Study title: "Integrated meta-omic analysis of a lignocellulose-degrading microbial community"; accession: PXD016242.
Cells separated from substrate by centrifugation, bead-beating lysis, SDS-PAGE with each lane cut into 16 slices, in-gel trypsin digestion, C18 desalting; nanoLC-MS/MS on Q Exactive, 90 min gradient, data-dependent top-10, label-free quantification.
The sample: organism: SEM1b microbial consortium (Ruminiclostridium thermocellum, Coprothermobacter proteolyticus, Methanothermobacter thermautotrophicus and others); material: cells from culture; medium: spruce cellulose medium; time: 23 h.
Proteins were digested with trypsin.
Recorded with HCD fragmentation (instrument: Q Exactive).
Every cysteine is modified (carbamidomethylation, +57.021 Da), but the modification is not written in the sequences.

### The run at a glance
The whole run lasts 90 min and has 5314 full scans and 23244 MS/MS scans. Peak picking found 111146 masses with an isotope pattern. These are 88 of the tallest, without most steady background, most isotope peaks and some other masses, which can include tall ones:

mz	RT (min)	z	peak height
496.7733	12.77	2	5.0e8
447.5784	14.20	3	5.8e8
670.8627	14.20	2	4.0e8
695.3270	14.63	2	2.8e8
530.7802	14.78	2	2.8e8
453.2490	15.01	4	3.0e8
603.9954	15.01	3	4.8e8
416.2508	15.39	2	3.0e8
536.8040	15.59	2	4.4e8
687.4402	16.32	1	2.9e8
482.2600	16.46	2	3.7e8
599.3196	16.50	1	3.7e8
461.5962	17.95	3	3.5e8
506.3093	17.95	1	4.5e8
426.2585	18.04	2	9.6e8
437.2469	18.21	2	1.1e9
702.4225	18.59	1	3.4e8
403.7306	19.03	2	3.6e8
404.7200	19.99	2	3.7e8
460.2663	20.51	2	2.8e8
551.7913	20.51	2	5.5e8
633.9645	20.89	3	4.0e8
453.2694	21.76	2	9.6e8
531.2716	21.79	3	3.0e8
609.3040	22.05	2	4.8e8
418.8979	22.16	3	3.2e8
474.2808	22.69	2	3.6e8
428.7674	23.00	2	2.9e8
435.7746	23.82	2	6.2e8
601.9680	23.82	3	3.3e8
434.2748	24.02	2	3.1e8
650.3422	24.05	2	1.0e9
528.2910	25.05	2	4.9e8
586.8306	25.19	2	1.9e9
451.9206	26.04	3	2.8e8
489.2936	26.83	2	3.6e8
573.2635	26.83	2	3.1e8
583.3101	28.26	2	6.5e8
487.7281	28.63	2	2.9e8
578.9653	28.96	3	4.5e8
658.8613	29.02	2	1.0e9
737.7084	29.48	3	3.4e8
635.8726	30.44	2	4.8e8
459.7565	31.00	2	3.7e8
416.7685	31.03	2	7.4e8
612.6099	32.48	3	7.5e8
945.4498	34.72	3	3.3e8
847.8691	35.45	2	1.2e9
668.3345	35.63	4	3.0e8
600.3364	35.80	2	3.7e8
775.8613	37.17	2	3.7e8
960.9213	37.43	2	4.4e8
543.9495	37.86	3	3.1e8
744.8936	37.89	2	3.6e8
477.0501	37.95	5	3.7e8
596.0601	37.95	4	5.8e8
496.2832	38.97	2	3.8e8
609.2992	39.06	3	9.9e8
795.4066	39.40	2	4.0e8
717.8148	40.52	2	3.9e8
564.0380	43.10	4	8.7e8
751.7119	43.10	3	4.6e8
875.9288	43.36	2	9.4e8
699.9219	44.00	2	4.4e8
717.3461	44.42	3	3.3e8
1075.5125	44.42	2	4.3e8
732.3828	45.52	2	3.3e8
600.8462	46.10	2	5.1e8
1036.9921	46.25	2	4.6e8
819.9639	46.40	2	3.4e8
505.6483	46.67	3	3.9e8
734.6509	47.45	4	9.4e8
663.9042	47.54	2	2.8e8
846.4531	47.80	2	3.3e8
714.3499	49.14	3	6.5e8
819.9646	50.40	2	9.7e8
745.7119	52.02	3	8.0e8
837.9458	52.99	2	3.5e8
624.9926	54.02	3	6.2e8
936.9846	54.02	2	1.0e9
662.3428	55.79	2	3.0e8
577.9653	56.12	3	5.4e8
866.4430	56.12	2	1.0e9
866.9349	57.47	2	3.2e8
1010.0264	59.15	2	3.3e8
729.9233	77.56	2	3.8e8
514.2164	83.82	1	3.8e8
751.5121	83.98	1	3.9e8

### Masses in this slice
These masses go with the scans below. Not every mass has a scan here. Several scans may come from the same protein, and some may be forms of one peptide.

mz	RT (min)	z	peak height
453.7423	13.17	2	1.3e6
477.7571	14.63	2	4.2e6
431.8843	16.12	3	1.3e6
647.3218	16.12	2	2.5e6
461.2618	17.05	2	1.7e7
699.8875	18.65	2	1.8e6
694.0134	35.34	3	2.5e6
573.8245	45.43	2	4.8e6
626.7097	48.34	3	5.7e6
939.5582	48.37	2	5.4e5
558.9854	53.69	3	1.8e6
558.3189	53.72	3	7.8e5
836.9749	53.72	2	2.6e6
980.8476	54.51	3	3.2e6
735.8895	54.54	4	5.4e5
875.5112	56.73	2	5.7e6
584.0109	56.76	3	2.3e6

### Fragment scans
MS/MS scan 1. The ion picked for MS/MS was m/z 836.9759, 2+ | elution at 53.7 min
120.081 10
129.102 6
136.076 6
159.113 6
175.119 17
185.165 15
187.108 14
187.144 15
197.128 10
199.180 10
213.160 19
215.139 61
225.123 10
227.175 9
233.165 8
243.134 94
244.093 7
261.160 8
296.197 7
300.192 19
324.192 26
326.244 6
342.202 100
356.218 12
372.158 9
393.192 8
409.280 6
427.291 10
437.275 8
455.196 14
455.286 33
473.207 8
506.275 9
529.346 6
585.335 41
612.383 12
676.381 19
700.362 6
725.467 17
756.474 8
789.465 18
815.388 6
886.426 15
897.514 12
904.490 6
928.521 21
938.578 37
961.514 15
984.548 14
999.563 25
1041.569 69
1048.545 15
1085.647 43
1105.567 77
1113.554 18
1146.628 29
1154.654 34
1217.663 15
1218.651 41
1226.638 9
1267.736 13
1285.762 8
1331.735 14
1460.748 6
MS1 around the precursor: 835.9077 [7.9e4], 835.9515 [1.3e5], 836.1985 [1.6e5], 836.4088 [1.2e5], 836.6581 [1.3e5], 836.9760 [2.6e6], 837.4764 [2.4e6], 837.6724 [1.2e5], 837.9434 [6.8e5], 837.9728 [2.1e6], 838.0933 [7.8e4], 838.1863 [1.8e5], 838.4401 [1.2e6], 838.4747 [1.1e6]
Likeliest peptide: EIVILGSGDIGLIM[+15.9949]AR, 0.99
Labelled peaks:
120.081 10 ?
129.102 6 ?
136.076 6 ?
159.113 6 ?
175.119 17 y1+
185.165 15 internal IV-CO
187.108 14 ?
187.144 15 ?
197.128 10 ?
199.180 10 internal IL-CO
213.160 19 internal IV
215.139 61 a2+
225.123 10 b2-H2O+
227.175 9 internal IL
233.165 8 ?
243.134 94 b2+
244.093 7 ?
261.160 8 ?
296.197 7 ?
300.192 19 ?
324.192 26 b3-H2O+
326.244 6 internal IVI
342.202 100 b3+
356.218 12 ?
372.158 9 ?
393.192 8 y3+
409.280 6 ?
427.291 10 a4+
437.275 8 b4-H2O+
455.196 14 ?
455.286 33 b4+
473.207 8 ?
506.275 9 y4+
529.346 6 ?
585.335 41 ?
612.383 12 y6-CH4SO+
676.381 19 y6+
700.362 6 ?
725.467 17 y7-CH4SO+
756.474 8 ?
789.465 18 y7+
815.388 6 ?
886.426 15 ?
897.514 12 y9-CH4SO+
904.490 6 y8+
928.521 21 ?
938.578 37 ?
961.514 15 y9+
984.548 14 y10-CH4SO+
999.563 25 ?
1041.569 69 y11-CH4SO+
1048.545 15 y10+
1085.647 43 ?
1105.567 77 y11+
1113.554 18 ?
1146.628 29 ?
1154.654 34 y12-CH4SO+
1217.663 15 ?
1218.651 41 y12+
1226.638 9 ?
1267.736 13 y13-CH4SO+
1285.762 8 ?
1331.735 14 y13+
1460.748 6 ?

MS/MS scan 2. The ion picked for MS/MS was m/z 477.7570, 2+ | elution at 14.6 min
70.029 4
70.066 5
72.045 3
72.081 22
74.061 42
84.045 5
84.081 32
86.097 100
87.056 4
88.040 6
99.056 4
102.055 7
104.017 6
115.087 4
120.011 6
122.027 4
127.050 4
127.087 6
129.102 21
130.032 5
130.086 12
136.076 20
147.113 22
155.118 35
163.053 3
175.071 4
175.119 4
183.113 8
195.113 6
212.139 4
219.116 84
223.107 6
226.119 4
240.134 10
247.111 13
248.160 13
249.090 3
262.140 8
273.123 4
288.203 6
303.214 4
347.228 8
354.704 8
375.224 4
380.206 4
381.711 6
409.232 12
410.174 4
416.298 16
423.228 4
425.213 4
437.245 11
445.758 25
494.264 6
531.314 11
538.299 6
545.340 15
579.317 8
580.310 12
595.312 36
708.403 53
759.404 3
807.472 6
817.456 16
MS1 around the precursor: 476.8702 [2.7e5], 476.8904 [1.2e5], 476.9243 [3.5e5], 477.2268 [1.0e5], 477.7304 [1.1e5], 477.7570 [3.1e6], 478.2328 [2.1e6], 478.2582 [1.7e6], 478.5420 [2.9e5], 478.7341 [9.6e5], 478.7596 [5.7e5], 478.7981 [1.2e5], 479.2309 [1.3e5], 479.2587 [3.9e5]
Likeliest peptide: M[+15.9949]VYELRK, 0.99
Labelled peaks:
70.029 4 ?
70.066 5 ?
72.045 3 ?
72.081 22 imm. V
74.061 42 ?
84.045 5 imm. E-H2O
84.081 32 imm. K-NH3
86.097 100 imm. L/I
87.056 4 ?
88.040 6 ?
99.056 4 ?
102.055 7 imm. E
104.017 6 ?
115.087 4 ?
120.011 6 ?
122.027 4 ?
127.050 4 ?
127.087 6 ?
129.102 21 y1-H2O+
130.032 5 ?
130.086 12 y1-NH3+
136.076 20 imm. Y
147.113 22 y1+
155.118 35 ?
163.053 3 ?
175.071 4 ?
175.119 4 ?
183.113 8 b2-CH4SO+
195.113 6 ?
212.139 4 ?
219.116 84 a2+
223.107 6 ?
226.119 4 ?
240.134 10 ?
247.111 13 b2+
248.160 13 ?
249.090 3 ?
262.140 8 ?
273.123 4 ?
288.203 6 ?
303.214 4 y2+
347.228 8 ?
354.704 8 y5++
375.224 4 ?
380.206 4 ?
381.711 6 ?
409.232 12 ?
410.174 4 b3+
416.298 16 y3+
423.228 4 ?
425.213 4 ?
437.245 11 ?
445.758 25 precursor-CH4SO++
494.264 6 ?
531.314 11 ?
538.299 6 ?
545.340 15 y4+
579.317 8 ?
580.310 12 ?
595.312 36 ?
708.403 53 y5+
759.404 3 ?
807.472 6 y6+
817.456 16 ?

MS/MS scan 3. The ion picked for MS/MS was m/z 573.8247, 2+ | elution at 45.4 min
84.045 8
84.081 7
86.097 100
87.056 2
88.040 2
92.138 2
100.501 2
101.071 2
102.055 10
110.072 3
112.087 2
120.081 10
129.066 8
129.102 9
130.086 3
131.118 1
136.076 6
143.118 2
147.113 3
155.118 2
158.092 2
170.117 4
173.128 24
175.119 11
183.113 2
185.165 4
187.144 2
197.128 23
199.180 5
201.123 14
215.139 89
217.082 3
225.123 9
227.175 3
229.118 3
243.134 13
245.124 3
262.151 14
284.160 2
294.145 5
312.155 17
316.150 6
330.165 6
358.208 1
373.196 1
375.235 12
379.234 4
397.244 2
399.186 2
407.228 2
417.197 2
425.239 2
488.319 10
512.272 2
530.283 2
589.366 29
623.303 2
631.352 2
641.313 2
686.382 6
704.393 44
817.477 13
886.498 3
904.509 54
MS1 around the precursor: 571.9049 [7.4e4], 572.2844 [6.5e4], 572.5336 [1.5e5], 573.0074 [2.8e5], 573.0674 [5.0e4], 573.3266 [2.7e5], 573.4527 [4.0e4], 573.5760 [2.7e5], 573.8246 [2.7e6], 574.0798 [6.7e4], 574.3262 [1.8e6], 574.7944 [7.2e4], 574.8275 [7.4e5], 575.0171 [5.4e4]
Likeliest peptide: EISLDTLISR, 0.99
Labelled peaks:
84.045 8 imm. E-H2O
84.081 7 ?
86.097 100 imm. L/I
87.056 2 ?
88.040 2 imm. D
92.138 2 ?
100.501 2 ?
101.071 2 ?
102.055 10 a1+
110.072 3 ?
112.087 2 imm. R-NH3
120.081 10 ?
129.066 8 ?
129.102 9 ?
130.086 3 ?
131.118 1 ?
136.076 6 ?
143.118 2 ?
147.113 3 ?
155.118 2 ?
158.092 2 y1-NH3+
170.117 4 ?
173.128 24 internal IS-CO
175.119 11 y1+
183.113 2 internal IS-H2O
185.165 4 ?
187.144 2 ?
197.128 23 ?
199.180 5 internal LI-CO
201.123 14 internal IS
215.139 89 a2+
217.082 3 internal DT
225.123 9 b2-H2O+
227.175 3 internal LI
229.118 3 internal LD
243.134 13 b2+
245.124 3 y2-NH3+
262.151 14 y2+
284.160 2 ?
294.145 5 ?
312.155 17 b3-H2O+
316.150 6 internal SLD
330.165 6 b3+
358.208 1 y3-NH3+
373.196 1 ?
375.235 12 y3+
379.234 4 ?
397.244 2 ?
399.186 2 ?
407.228 2 ?
417.197 2 internal SLDT
425.239 2 b4-H2O+
488.319 10 y4+
512.272 2 ?
530.283 2 ?
589.366 29 y5+
623.303 2 ?
631.352 2 ?
641.313 2 b6-H2O+
686.382 6 y6-H2O+
704.393 44 y6+
817.477 13 y7+
886.498 3 y8-H2O+
904.509 54 y8+

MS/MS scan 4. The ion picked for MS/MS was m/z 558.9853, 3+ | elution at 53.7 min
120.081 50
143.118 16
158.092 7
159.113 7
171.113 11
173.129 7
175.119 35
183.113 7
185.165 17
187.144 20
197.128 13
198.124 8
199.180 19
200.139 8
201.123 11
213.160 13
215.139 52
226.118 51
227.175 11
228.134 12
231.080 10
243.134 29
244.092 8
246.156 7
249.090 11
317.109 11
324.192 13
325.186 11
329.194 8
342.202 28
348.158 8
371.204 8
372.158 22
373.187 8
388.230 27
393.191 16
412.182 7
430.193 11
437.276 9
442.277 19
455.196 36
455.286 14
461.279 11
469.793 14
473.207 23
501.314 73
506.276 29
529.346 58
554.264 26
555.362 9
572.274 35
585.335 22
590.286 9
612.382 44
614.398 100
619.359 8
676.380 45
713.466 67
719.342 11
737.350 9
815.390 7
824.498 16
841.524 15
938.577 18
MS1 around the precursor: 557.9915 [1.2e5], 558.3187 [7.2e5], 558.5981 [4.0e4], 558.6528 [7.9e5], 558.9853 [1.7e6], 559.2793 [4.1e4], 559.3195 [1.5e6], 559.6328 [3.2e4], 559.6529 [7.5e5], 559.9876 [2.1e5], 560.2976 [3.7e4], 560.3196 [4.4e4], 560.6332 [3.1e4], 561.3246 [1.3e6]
Likeliest peptide: EIVILGSGDIGLIM[+15.9949]AR at M+2, 0.99
Labelled peaks:
120.081 50 ?
143.118 16 ?
158.092 7 y1-NH3+
159.113 7 ?
171.113 11 ?
173.129 7 ?
175.119 35 y1+
183.113 7 ?
185.165 17 ?
187.144 20 ?
197.128 13 ?
198.124 8 ?
199.180 19 ?
200.139 8 ?
201.123 11 ?
213.160 13 ?
215.139 52 a2+
226.118 51 ?
227.175 11 ?
228.134 12 ?
231.080 10 ?
243.134 29 b2+
244.092 8 ?
246.156 7 y2+
249.090 11 ?
317.109 11 internal GSGD
324.192 13 b3-H2O+
325.186 11 ?
329.194 8 y3-CH4SO+
342.202 28 b3+
348.158 8 ?
371.204 8 ?
372.158 22 ?
373.187 8 ?
388.230 27 ?
393.191 16 y3+
412.182 7 ?
430.193 11 ?
437.276 9 b4-H2O+
442.277 19 y4-CH4SO+
455.196 36 ?
455.286 14 b4+
461.279 11 ?
469.793 14 ?
473.207 23 ?
501.314 73 ?
506.276 29 y4+
529.346 58 ?
554.264 26 ?
555.362 9 y5-CH4SO+
572.274 35 ?
585.335 22 ?
590.286 9 ?
612.382 44 y6-CH4SO+
614.398 100 ?
619.359 8 y5+
676.380 45 y6+
713.466 67 ?
719.342 11 ?
737.350 9 ?
815.390 7 ?
824.498 16 ?
841.524 15 ?
938.577 18 ?

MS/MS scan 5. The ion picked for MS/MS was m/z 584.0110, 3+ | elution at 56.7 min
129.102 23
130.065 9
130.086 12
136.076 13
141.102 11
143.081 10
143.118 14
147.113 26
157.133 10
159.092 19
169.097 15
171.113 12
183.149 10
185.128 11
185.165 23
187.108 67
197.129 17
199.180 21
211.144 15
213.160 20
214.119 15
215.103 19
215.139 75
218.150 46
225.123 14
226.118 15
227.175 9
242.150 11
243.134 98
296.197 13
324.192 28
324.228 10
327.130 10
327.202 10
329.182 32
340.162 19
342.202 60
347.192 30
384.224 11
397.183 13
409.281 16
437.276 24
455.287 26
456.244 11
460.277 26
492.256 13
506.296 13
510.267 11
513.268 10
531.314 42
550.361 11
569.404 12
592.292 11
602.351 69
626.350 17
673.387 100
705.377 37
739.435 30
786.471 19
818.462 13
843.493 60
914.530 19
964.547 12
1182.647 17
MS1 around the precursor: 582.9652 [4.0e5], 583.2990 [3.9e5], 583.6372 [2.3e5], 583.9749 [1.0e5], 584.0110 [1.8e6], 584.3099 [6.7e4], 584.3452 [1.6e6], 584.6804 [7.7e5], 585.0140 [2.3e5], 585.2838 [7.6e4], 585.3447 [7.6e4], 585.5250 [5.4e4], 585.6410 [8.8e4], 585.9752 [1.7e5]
Likeliest peptide: ELVIIGGGPAGLAAAIEAK, 0.99
Labelled peaks:
129.102 23 y1-H2O+
130.065 9 ?
130.086 12 y1-NH3+
136.076 13 ?
141.102 11 internal PA-CO
143.081 10 internal AA
143.118 14 internal IG-CO
147.113 26 y1+
157.133 10 internal LA-CO
159.092 19 ?
169.097 15 internal PA
171.113 12 internal IG
183.149 10 ?
185.128 11 internal LA
185.165 23 internal LV-CO
187.108 67 ?
197.129 17 ?
199.180 21 internal II-CO
211.144 15 ?
213.160 20 internal LV
214.119 15 internal AAA
215.103 19 ?
215.139 75 a2+
218.150 46 y2+
225.123 14 b2-H2O+
226.118 15 internal GPA
227.175 9 internal II
242.150 11 internal AGL
243.134 98 b2+
296.197 13 ?
324.192 28 b3-H2O+
324.228 10 ?
327.130 10 ?
327.202 10 internal LAAA
329.182 32 y3-H2O+
340.162 19 ?
342.202 60 b3+
347.192 30 y3+
384.224 11 ?
397.183 13 ?
409.281 16 ?
437.276 24 b4-H2O+
455.287 26 b4+
456.244 11 ?
460.277 26 y4+
492.256 13 ?
506.296 13 y11++
510.267 11 ?
513.268 10 ?
531.314 42 y5+
550.361 11 b5-H2O+
569.404 12 ?
592.292 11 ?
602.351 69 y6+
626.350 17 ?
673.387 100 y7+
705.377 37 ?
739.435 30 b8+
786.471 19 y8+
818.462 13 ?
843.493 60 y9+
914.530 19 y10+
964.547 12 b11+
1182.647 17 y14+

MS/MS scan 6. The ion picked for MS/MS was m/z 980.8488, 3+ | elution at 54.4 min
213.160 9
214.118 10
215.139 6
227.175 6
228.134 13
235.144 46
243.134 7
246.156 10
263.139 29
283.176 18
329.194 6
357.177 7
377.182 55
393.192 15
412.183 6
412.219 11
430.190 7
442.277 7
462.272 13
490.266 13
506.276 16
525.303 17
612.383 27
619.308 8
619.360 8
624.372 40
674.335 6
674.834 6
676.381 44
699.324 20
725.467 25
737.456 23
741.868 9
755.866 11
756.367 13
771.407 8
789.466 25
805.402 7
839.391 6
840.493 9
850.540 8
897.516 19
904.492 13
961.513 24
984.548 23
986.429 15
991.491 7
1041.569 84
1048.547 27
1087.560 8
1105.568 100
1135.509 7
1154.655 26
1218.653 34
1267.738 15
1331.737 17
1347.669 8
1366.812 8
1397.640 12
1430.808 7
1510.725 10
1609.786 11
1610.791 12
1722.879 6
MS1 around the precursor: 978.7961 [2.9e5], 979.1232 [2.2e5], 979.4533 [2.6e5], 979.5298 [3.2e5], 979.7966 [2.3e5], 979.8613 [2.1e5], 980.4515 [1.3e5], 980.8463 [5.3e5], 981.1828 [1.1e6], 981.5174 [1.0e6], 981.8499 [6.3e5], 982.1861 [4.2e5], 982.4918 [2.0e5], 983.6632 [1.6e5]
Against scan 1, this peptide measures about 1267.59 Da heavier. Shared peaks include scan 1's y6+, y7+, y8+, y9+, y10+, y11+, y12+ and y13+. Shifted by that mass: that scan's b2+ to 1510.725 (b13+ here), b3+ to 1609.786 (b14+ here), b4+ to 1722.879 (b15+ here).
Likeliest peptide: FVNIEGYM[+31.9898]PGKEIVILGSGDIGLIM[+15.9949]AR, 0.85
Labelled peaks:
213.160 9 ?
214.118 10 ?
215.139 6 ?
227.175 6 ?
228.134 13 ?
235.144 46 ?
243.134 7 ?
246.156 10 y2+
263.139 29 ?
283.176 18 internal PGK
329.194 6 y3-CH4SO+
357.177 7 internal NIE
377.182 55 ?
393.192 15 y3+
412.183 6 ?
412.219 11 internal PGKE
430.190 7 ?
442.277 7 y4-CH4SO+
462.272 13 ?
490.266 13 ?
506.276 16 y4+
525.303 17 internal PGKEI
612.383 27 y6-CH4SO+
619.308 8 ?
619.360 8 y5+
624.372 40 internal PGKEIV
674.335 6 ?
674.834 6 ?
676.381 44 y6+
699.324 20 b12++
725.467 25 y7-CH4SO+
737.456 23 ?
741.868 9 ?
755.866 11 b13++
756.367 13 b13++ isotope
771.407 8 ?
789.466 25 y7+
805.402 7 b14++
839.391 6 ?
840.493 9 y8-CH4SO+
850.540 8 ?
897.516 19 y9-CH4SO+
904.492 13 y8+
961.513 24 y9+
984.548 23 y10-CH4SO+
986.429 15 b8+
991.491 7 ?
1041.569 84 y11-CH4SO+
1048.547 27 y10+
1087.560 8 y11-H2O+
1105.568 100 y11+
1135.509 7 ?
1154.655 26 y12-CH4SO+
1218.653 34 y12+
1267.738 15 y13-CH4SO+
1331.737 17 y13+
1347.669 8 ?
1366.812 8 y14-CH4SO+
1397.640 12 b12+
1430.808 7 y14+
1510.725 10 b13+
1609.786 11 b14+
1610.791 12 b14+ isotope
1722.879 6 b15+

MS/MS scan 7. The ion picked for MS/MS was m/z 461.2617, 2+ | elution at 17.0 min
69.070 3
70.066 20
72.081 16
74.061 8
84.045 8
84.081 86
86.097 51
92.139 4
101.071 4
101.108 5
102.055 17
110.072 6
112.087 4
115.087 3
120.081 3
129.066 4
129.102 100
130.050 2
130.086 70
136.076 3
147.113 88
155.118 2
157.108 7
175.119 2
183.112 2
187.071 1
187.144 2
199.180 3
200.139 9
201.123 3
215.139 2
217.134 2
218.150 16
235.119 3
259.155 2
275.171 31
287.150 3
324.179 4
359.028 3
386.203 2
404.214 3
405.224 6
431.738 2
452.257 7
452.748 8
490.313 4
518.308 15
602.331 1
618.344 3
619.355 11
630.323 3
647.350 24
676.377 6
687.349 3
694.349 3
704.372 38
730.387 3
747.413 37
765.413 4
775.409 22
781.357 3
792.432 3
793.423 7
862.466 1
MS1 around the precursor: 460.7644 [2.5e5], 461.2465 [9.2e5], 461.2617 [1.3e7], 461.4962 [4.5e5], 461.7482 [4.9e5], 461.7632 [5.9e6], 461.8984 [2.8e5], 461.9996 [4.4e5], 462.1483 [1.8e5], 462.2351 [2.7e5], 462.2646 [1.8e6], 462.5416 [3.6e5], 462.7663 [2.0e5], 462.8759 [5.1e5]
Likeliest peptide: RFTLEGAK, 0.99
Labelled peaks:
69.070 3 ?
70.066 20 ?
72.081 16 ?
74.061 8 imm. T
84.045 8 imm. E-H2O
84.081 86 imm. K-NH3
86.097 51 imm. L/I
92.139 4 ?
101.071 4 internal GA-CO
101.108 5 imm. K
102.055 17 imm. E
110.072 6 ?
112.087 4 imm. R-NH3
115.087 3 ?
120.081 3 imm. F
129.066 4 internal GA
129.102 100 y1-H2O+
130.050 2 ?
130.086 70 y1-NH3+
136.076 3 ?
147.113 88 y1+
155.118 2 ?
157.108 7 ?
175.119 2 ?
183.112 2 ?
187.071 1 internal EG
187.144 2 internal TL-CO
199.180 3 ?
200.139 9 y2-H2O+
201.123 3 y2-NH3+
215.139 2 internal TL
217.134 2 ?
218.150 16 y2+
235.119 3 ?
259.155 2 y5++
275.171 31 y3+
287.150 3 b2-NH3+
324.179 4 b5++
359.028 3 ?
386.203 2 y4-H2O+
404.214 3 y4+
405.224 6 b3+
431.738 2 ?
452.257 7 precursor-H2O++
452.748 8 precursor-NH3++
490.313 4 a4+
518.308 15 b4+
602.331 1 ?
618.344 3 y6+
619.355 11 a5+
630.323 3 b5-NH3+
647.350 24 b5+
676.377 6 a6+
687.349 3 b6-NH3+
694.349 3 ?
704.372 38 b6+
730.387 3 ?
747.413 37 a7+
765.413 4 y7+
775.409 22 b7+
781.357 3 ?
792.432 3 ?
793.423 7 ?
862.466 1 ?

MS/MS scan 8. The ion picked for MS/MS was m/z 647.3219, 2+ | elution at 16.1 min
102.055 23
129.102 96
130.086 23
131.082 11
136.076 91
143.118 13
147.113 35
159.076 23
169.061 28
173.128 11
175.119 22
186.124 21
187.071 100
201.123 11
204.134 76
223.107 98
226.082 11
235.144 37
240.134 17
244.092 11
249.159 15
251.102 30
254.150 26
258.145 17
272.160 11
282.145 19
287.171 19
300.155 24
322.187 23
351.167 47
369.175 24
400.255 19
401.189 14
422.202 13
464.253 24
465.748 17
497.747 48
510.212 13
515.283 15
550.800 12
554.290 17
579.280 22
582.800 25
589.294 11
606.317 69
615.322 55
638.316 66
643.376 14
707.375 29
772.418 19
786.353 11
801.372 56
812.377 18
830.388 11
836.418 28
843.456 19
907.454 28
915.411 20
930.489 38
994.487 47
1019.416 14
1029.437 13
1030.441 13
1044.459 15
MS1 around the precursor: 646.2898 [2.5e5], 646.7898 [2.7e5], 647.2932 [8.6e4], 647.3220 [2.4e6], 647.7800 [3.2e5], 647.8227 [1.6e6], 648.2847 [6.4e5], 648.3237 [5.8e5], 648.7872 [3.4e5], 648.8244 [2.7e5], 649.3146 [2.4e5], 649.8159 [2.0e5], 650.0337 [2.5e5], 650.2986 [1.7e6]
Likeliest peptide: EGLSAEKDLM[+15.9949]GK, 0.99
Labelled peaks:
102.055 23 a1+
129.102 96 y1-H2O+
130.086 23 y1-NH3+
131.082 11 ?
136.076 91 ?
143.118 13 ?
147.113 35 y1+
159.076 23 a2+
169.061 28 b2-H2O+
173.128 11 internal LS-CO
175.119 22 ?
186.124 21 y2-H2O+
187.071 100 b2+
201.123 11 internal LS
204.134 76 y2+
223.107 98 ?
226.082 11 ?
235.144 37 ?
240.134 17 internal EK-H2O
244.092 11 ?
249.159 15 ?
251.102 30 ?
254.150 26 ?
258.145 17 internal EK
272.160 11 a3+
282.145 19 b3-H2O+
287.171 19 y3-CH4SO+
300.155 24 b3+
322.187 23 ?
351.167 47 y3+
369.175 24 b4-H2O+
400.255 19 y4-CH4SO+
401.189 14 ?
422.202 13 ?
464.253 24 y4+
465.748 17 y9-CH4SO++
497.747 48 y9++
510.212 13 ?
515.283 15 y5-CH4SO+
550.800 12 y11-CH4SO++
554.290 17 y10++
579.280 22 y5+
582.800 25 y11++
589.294 11 ?
606.317 69 ?
615.322 55 precursor-CH4SO++
638.316 66 precursor-H2O++
643.376 14 y6-CH4SO+
707.375 29 y6+
772.418 19 y7-CH4SO+
786.353 11 ?
801.372 56 ?
812.377 18 b8-H2O+
830.388 11 b8+
836.418 28 y7+
843.456 19 y8-CH4SO+
907.454 28 y8+
915.411 20 ?
930.489 38 y9-CH4SO+
994.487 47 y9+
1019.416 14 ?
1029.437 13 ?
1030.441 13 ?
1044.459 15 ?

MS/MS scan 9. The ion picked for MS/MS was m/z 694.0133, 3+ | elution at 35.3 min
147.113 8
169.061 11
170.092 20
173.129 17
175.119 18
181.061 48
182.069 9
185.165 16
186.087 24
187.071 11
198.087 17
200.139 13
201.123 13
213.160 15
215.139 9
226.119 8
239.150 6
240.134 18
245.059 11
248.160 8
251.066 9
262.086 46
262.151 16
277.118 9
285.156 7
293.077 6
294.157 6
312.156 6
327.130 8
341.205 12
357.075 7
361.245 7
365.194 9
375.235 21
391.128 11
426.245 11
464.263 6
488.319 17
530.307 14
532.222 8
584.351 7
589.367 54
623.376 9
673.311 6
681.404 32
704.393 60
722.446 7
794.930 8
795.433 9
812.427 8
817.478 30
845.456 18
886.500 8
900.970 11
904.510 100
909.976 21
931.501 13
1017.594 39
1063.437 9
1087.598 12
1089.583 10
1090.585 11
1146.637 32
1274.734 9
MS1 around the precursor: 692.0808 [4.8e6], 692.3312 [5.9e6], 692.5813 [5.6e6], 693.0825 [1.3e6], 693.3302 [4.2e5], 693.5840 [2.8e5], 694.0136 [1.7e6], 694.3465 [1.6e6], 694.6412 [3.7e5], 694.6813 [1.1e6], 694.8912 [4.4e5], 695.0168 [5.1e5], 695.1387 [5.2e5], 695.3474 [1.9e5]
Against scan 3, this peptide measures about 933.38 Da heavier. Recurring here: scan 3's y1+, y2+, y3+, y4+, y5+, y6+, y7+ and y8+.
Likeliest peptide: NM[+15.9949]ETGEQKEISLDTLISR, 0.99
Labelled peaks:
147.113 8 ?
169.061 11 internal GE-H2O
170.092 20 ?
173.129 17 internal IS-CO
175.119 18 y1+
181.061 48 ?
182.069 9 ?
185.165 16 ?
186.087 24 ?
187.071 11 internal GE
198.087 17 b2-CH4SO+
200.139 13 ?
201.123 13 internal IS
213.160 15 ?
215.139 9 internal TL
226.119 8 ?
239.150 6 ?
240.134 18 ?
245.059 11 b2-NH3+
248.160 8 ?
251.066 9 ?
262.086 46 b2+
262.151 16 y2+
277.118 9 ?
285.156 7 ?
293.077 6 ?
294.157 6 ?
312.156 6 ?
327.130 8 b3-CH4SO+
341.205 12 ?
357.075 7 ?
361.245 7 ?
365.194 9 ?
375.235 21 y3+
391.128 11 b3+
426.245 11 ?
464.263 6 ?
488.319 17 y4+
530.307 14 ?
532.222 8 b9++
584.351 7 ?
589.367 54 y5+
623.376 9 ?
673.311 6 ?
681.404 32 ?
704.393 60 y6+
722.446 7 ?
794.930 8 y14++
795.433 9 y14++ isotope
812.427 8 ?
817.478 30 y7+
845.456 18 y15++
886.500 8 y8-H2O+
900.970 11 y16-H2O++
904.510 100 y8+
909.976 21 y16++
931.501 13 ?
1017.594 39 y9+
1063.437 9 b9+
1087.598 12 ?
1089.583 10 ?
1090.585 11 ?
1146.637 32 y10+
1274.734 9 y11+

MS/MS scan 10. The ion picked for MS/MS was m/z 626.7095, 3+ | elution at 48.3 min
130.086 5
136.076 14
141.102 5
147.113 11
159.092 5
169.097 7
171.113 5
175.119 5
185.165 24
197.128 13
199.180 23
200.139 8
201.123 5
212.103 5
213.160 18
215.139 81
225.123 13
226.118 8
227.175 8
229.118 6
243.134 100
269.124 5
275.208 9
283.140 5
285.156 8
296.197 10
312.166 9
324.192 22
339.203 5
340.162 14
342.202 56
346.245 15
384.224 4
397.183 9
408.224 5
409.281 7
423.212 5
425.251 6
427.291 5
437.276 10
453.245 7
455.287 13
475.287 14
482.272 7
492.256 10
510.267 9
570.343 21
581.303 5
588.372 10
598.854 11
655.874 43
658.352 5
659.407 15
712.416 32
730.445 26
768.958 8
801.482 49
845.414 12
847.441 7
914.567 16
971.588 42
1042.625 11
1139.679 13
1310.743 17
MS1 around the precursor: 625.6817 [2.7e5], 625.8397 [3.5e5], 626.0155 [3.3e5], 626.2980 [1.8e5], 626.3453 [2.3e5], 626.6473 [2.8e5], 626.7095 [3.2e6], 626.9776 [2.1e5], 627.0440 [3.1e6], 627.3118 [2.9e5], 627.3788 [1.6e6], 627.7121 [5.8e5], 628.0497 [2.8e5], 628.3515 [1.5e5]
Compared with scan 5, this peptide measures about 128.10 Da heavier. The peaks in common include scan 5's b2+, b3+, b4+ and y1+. Shifted by that mass: that scan's y2+ to 346.245 (y3+ here), y3+ to 475.287 (y4+ here), y4+ to 588.372 (y5+ here), y5+ to 659.407 (y6+ here), y6+ to 730.445 (y7+ here).
Likeliest peptide: ELVIIGGGPAGLAAAIEAKK, 0.99
Labelled peaks:
130.086 5 y1-NH3+
136.076 14 ?
141.102 5 internal PA-CO
147.113 11 y1+
159.092 5 ?
169.097 7 internal PA
171.113 5 internal IG
175.119 5 ?
185.165 24 internal LV-CO
197.128 13 ?
199.180 23 internal II-CO
200.139 8 internal AK
201.123 5 ?
212.103 5 internal GGP
213.160 18 internal LV
215.139 81 a2+
225.123 13 b2-H2O+
226.118 8 internal GPA
227.175 8 internal II
229.118 6 ?
243.134 100 b2+
269.124 5 internal GGGP
275.208 9 y2+
283.140 5 internal GGPA
285.156 8 internal IGGG
296.197 10 ?
312.166 9 ?
324.192 22 b3-H2O+
339.203 5 internal PAGL
340.162 14 ?
342.202 56 b3+
346.245 15 y3+
384.224 4 ?
397.183 9 ?
408.224 5 ?
409.281 7 ?
423.212 5 ?
425.251 6 ?
427.291 5 a4+
437.276 10 b4-H2O+
453.245 7 ?
455.287 13 b4+
475.287 14 y4+
482.272 7 ?
492.256 10 ?
510.267 9 ?
570.343 21 y12++
581.303 5 ?
588.372 10 y5+
598.854 11 y13++
655.874 43 y15++
658.352 5 ?
659.407 15 y6+
712.416 32 y16++
730.445 26 y7+
768.958 8 y17++
801.482 49 y8+
845.414 12 ?
847.441 7 ?
914.567 16 y9+
971.588 42 y10+
1042.625 11 y11+
1139.679 13 y12+
1310.743 17 y15+

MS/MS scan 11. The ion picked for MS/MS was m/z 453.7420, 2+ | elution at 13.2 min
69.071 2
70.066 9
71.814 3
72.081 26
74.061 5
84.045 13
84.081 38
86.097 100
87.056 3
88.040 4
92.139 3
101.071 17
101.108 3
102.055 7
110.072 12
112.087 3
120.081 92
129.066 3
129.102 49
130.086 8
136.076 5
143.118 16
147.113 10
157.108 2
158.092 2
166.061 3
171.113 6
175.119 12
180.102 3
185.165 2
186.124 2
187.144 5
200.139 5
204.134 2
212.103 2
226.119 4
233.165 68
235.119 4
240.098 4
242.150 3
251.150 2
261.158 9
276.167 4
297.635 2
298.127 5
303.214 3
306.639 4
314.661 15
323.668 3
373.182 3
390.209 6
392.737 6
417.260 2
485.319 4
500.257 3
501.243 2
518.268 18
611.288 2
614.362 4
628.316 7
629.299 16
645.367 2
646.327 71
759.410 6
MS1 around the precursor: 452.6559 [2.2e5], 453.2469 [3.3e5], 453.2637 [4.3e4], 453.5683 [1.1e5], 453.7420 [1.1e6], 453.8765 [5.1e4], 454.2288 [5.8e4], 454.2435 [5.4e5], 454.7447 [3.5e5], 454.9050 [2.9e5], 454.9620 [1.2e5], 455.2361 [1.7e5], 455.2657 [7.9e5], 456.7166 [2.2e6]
Likeliest peptide: FIQQNTR, 0.90
Labelled peaks:
69.071 2 ?
70.066 9 ?
71.814 3 ?
72.081 26 ?
74.061 5 imm. T
84.045 13 imm. Q-NH3
84.081 38 ?
86.097 100 imm. L/I
87.056 3 imm. N
88.040 4 ?
92.139 3 ?
101.071 17 imm. Q
101.108 3 ?
102.055 7 ?
110.072 12 ?
112.087 3 imm. R-NH3
120.081 92 imm. F
129.066 3 ?
129.102 49 ?
130.086 8 ?
136.076 5 ?
143.118 16 ?
147.113 10 ?
157.108 2 y1-H2O+
158.092 2 y1-NH3+
166.061 3 ?
171.113 6 ?
175.119 12 y1+
180.102 3 ?
185.165 2 ?
186.124 2 ?
187.144 5 ?
200.139 5 ?
204.134 2 ?
212.103 2 ?
226.119 4 ?
233.165 68 a2+
235.119 4 ?
240.098 4 ?
242.150 3 internal IQ
251.150 2 ?
261.158 9 b2+
276.167 4 y2+
297.635 2 ?
298.127 5 ?
303.214 3 ?
306.639 4 ?
314.661 15 y5-H2O++
323.668 3 y5++
373.182 3 y3-NH3+
390.209 6 y3+
392.737 6 ?
417.260 2 ?
485.319 4 ?
500.257 3 y4-H2O+
501.243 2 y4-NH3+
518.268 18 y4+
611.288 2 ?
614.362 4 ?
628.316 7 y5-H2O+
629.299 16 y5-NH3+
645.367 2 ?
646.327 71 y5+
759.410 6 y6+

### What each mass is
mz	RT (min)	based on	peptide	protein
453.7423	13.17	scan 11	FIQQNTR	-
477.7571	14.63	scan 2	M[+15.9949]VYELRK	hisS
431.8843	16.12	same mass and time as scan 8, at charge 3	EGLSAEKDLM[+15.9949]GK	hisS
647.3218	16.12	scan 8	EGLSAEKDLM[+15.9949]GK	hisS
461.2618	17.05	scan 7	RFTLEGAK	FAD-dependent pyridine nucleotide-disulfide oxidoreductase (F4LVR4)
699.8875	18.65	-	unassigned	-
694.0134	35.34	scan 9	NM[+15.9949]ETGEQKEISLDTLISR	hisS
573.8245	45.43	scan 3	EISLDTLISR	hisS
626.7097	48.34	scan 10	ELVIIGGGPAGLAAAIEAKK	FAD-dependent pyridine nucleotide-disulfide oxidoreductase (F4LVR4)
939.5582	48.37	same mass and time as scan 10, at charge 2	ELVIIGGGPAGLAAAIEAKK	FAD-dependent pyridine nucleotide-disulfide oxidoreductase (F4LVR4)
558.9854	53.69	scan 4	EIVILGSGDIGLIM[+15.9949]AR at M+2	FAD-dependent pyridine nucleotide-disulfide oxidoreductase (F4LVR4)
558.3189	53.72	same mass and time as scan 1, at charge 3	EIVILGSGDIGLIM[+15.9949]AR	FAD-dependent pyridine nucleotide-disulfide oxidoreductase (F4LVR4)
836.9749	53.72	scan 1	EIVILGSGDIGLIM[+15.9949]AR	FAD-dependent pyridine nucleotide-disulfide oxidoreductase (F4LVR4)
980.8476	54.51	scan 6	FVNIEGYM[+31.9898]PGKEIVILGSGDIGLIM[+15.9949]AR	FAD-dependent pyridine nucleotide-disulfide oxidoreductase (F4LVR4)
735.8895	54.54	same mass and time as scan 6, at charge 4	FVNIEGYM[+31.9898]PGKEIVILGSGDIGLIM[+15.9949]AR	FAD-dependent pyridine nucleotide-disulfide oxidoreductase (F4LVR4)
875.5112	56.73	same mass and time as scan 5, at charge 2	ELVIIGGGPAGLAAAIEAK	FAD-dependent pyridine nucleotide-disulfide oxidoreductase (F4LVR4)
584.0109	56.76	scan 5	ELVIIGGGPAGLAAAIEAK	FAD-dependent pyridine nucleotide-disulfide oxidoreductase (F4LVR4)

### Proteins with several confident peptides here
- Scans 1, 4, 5, 6, 7 and 10: 5 peptides of FAD-dependent pyridine nucleotide-disulfide oxidoreductase (TEPIRE1_0626, F4LVR4, Tepidanaerobacter acetatoxydans). These scans cover residues 5-24 and 145-179 of its 425 residues.
- Scans 2, 3, 8 and 9: 4 peptides of Histidine--tRNA ligase (hisS, A3DF35, Acetivibrio thermocellus). These scans cover residues 345-363 and 397-414 of its 417 residues.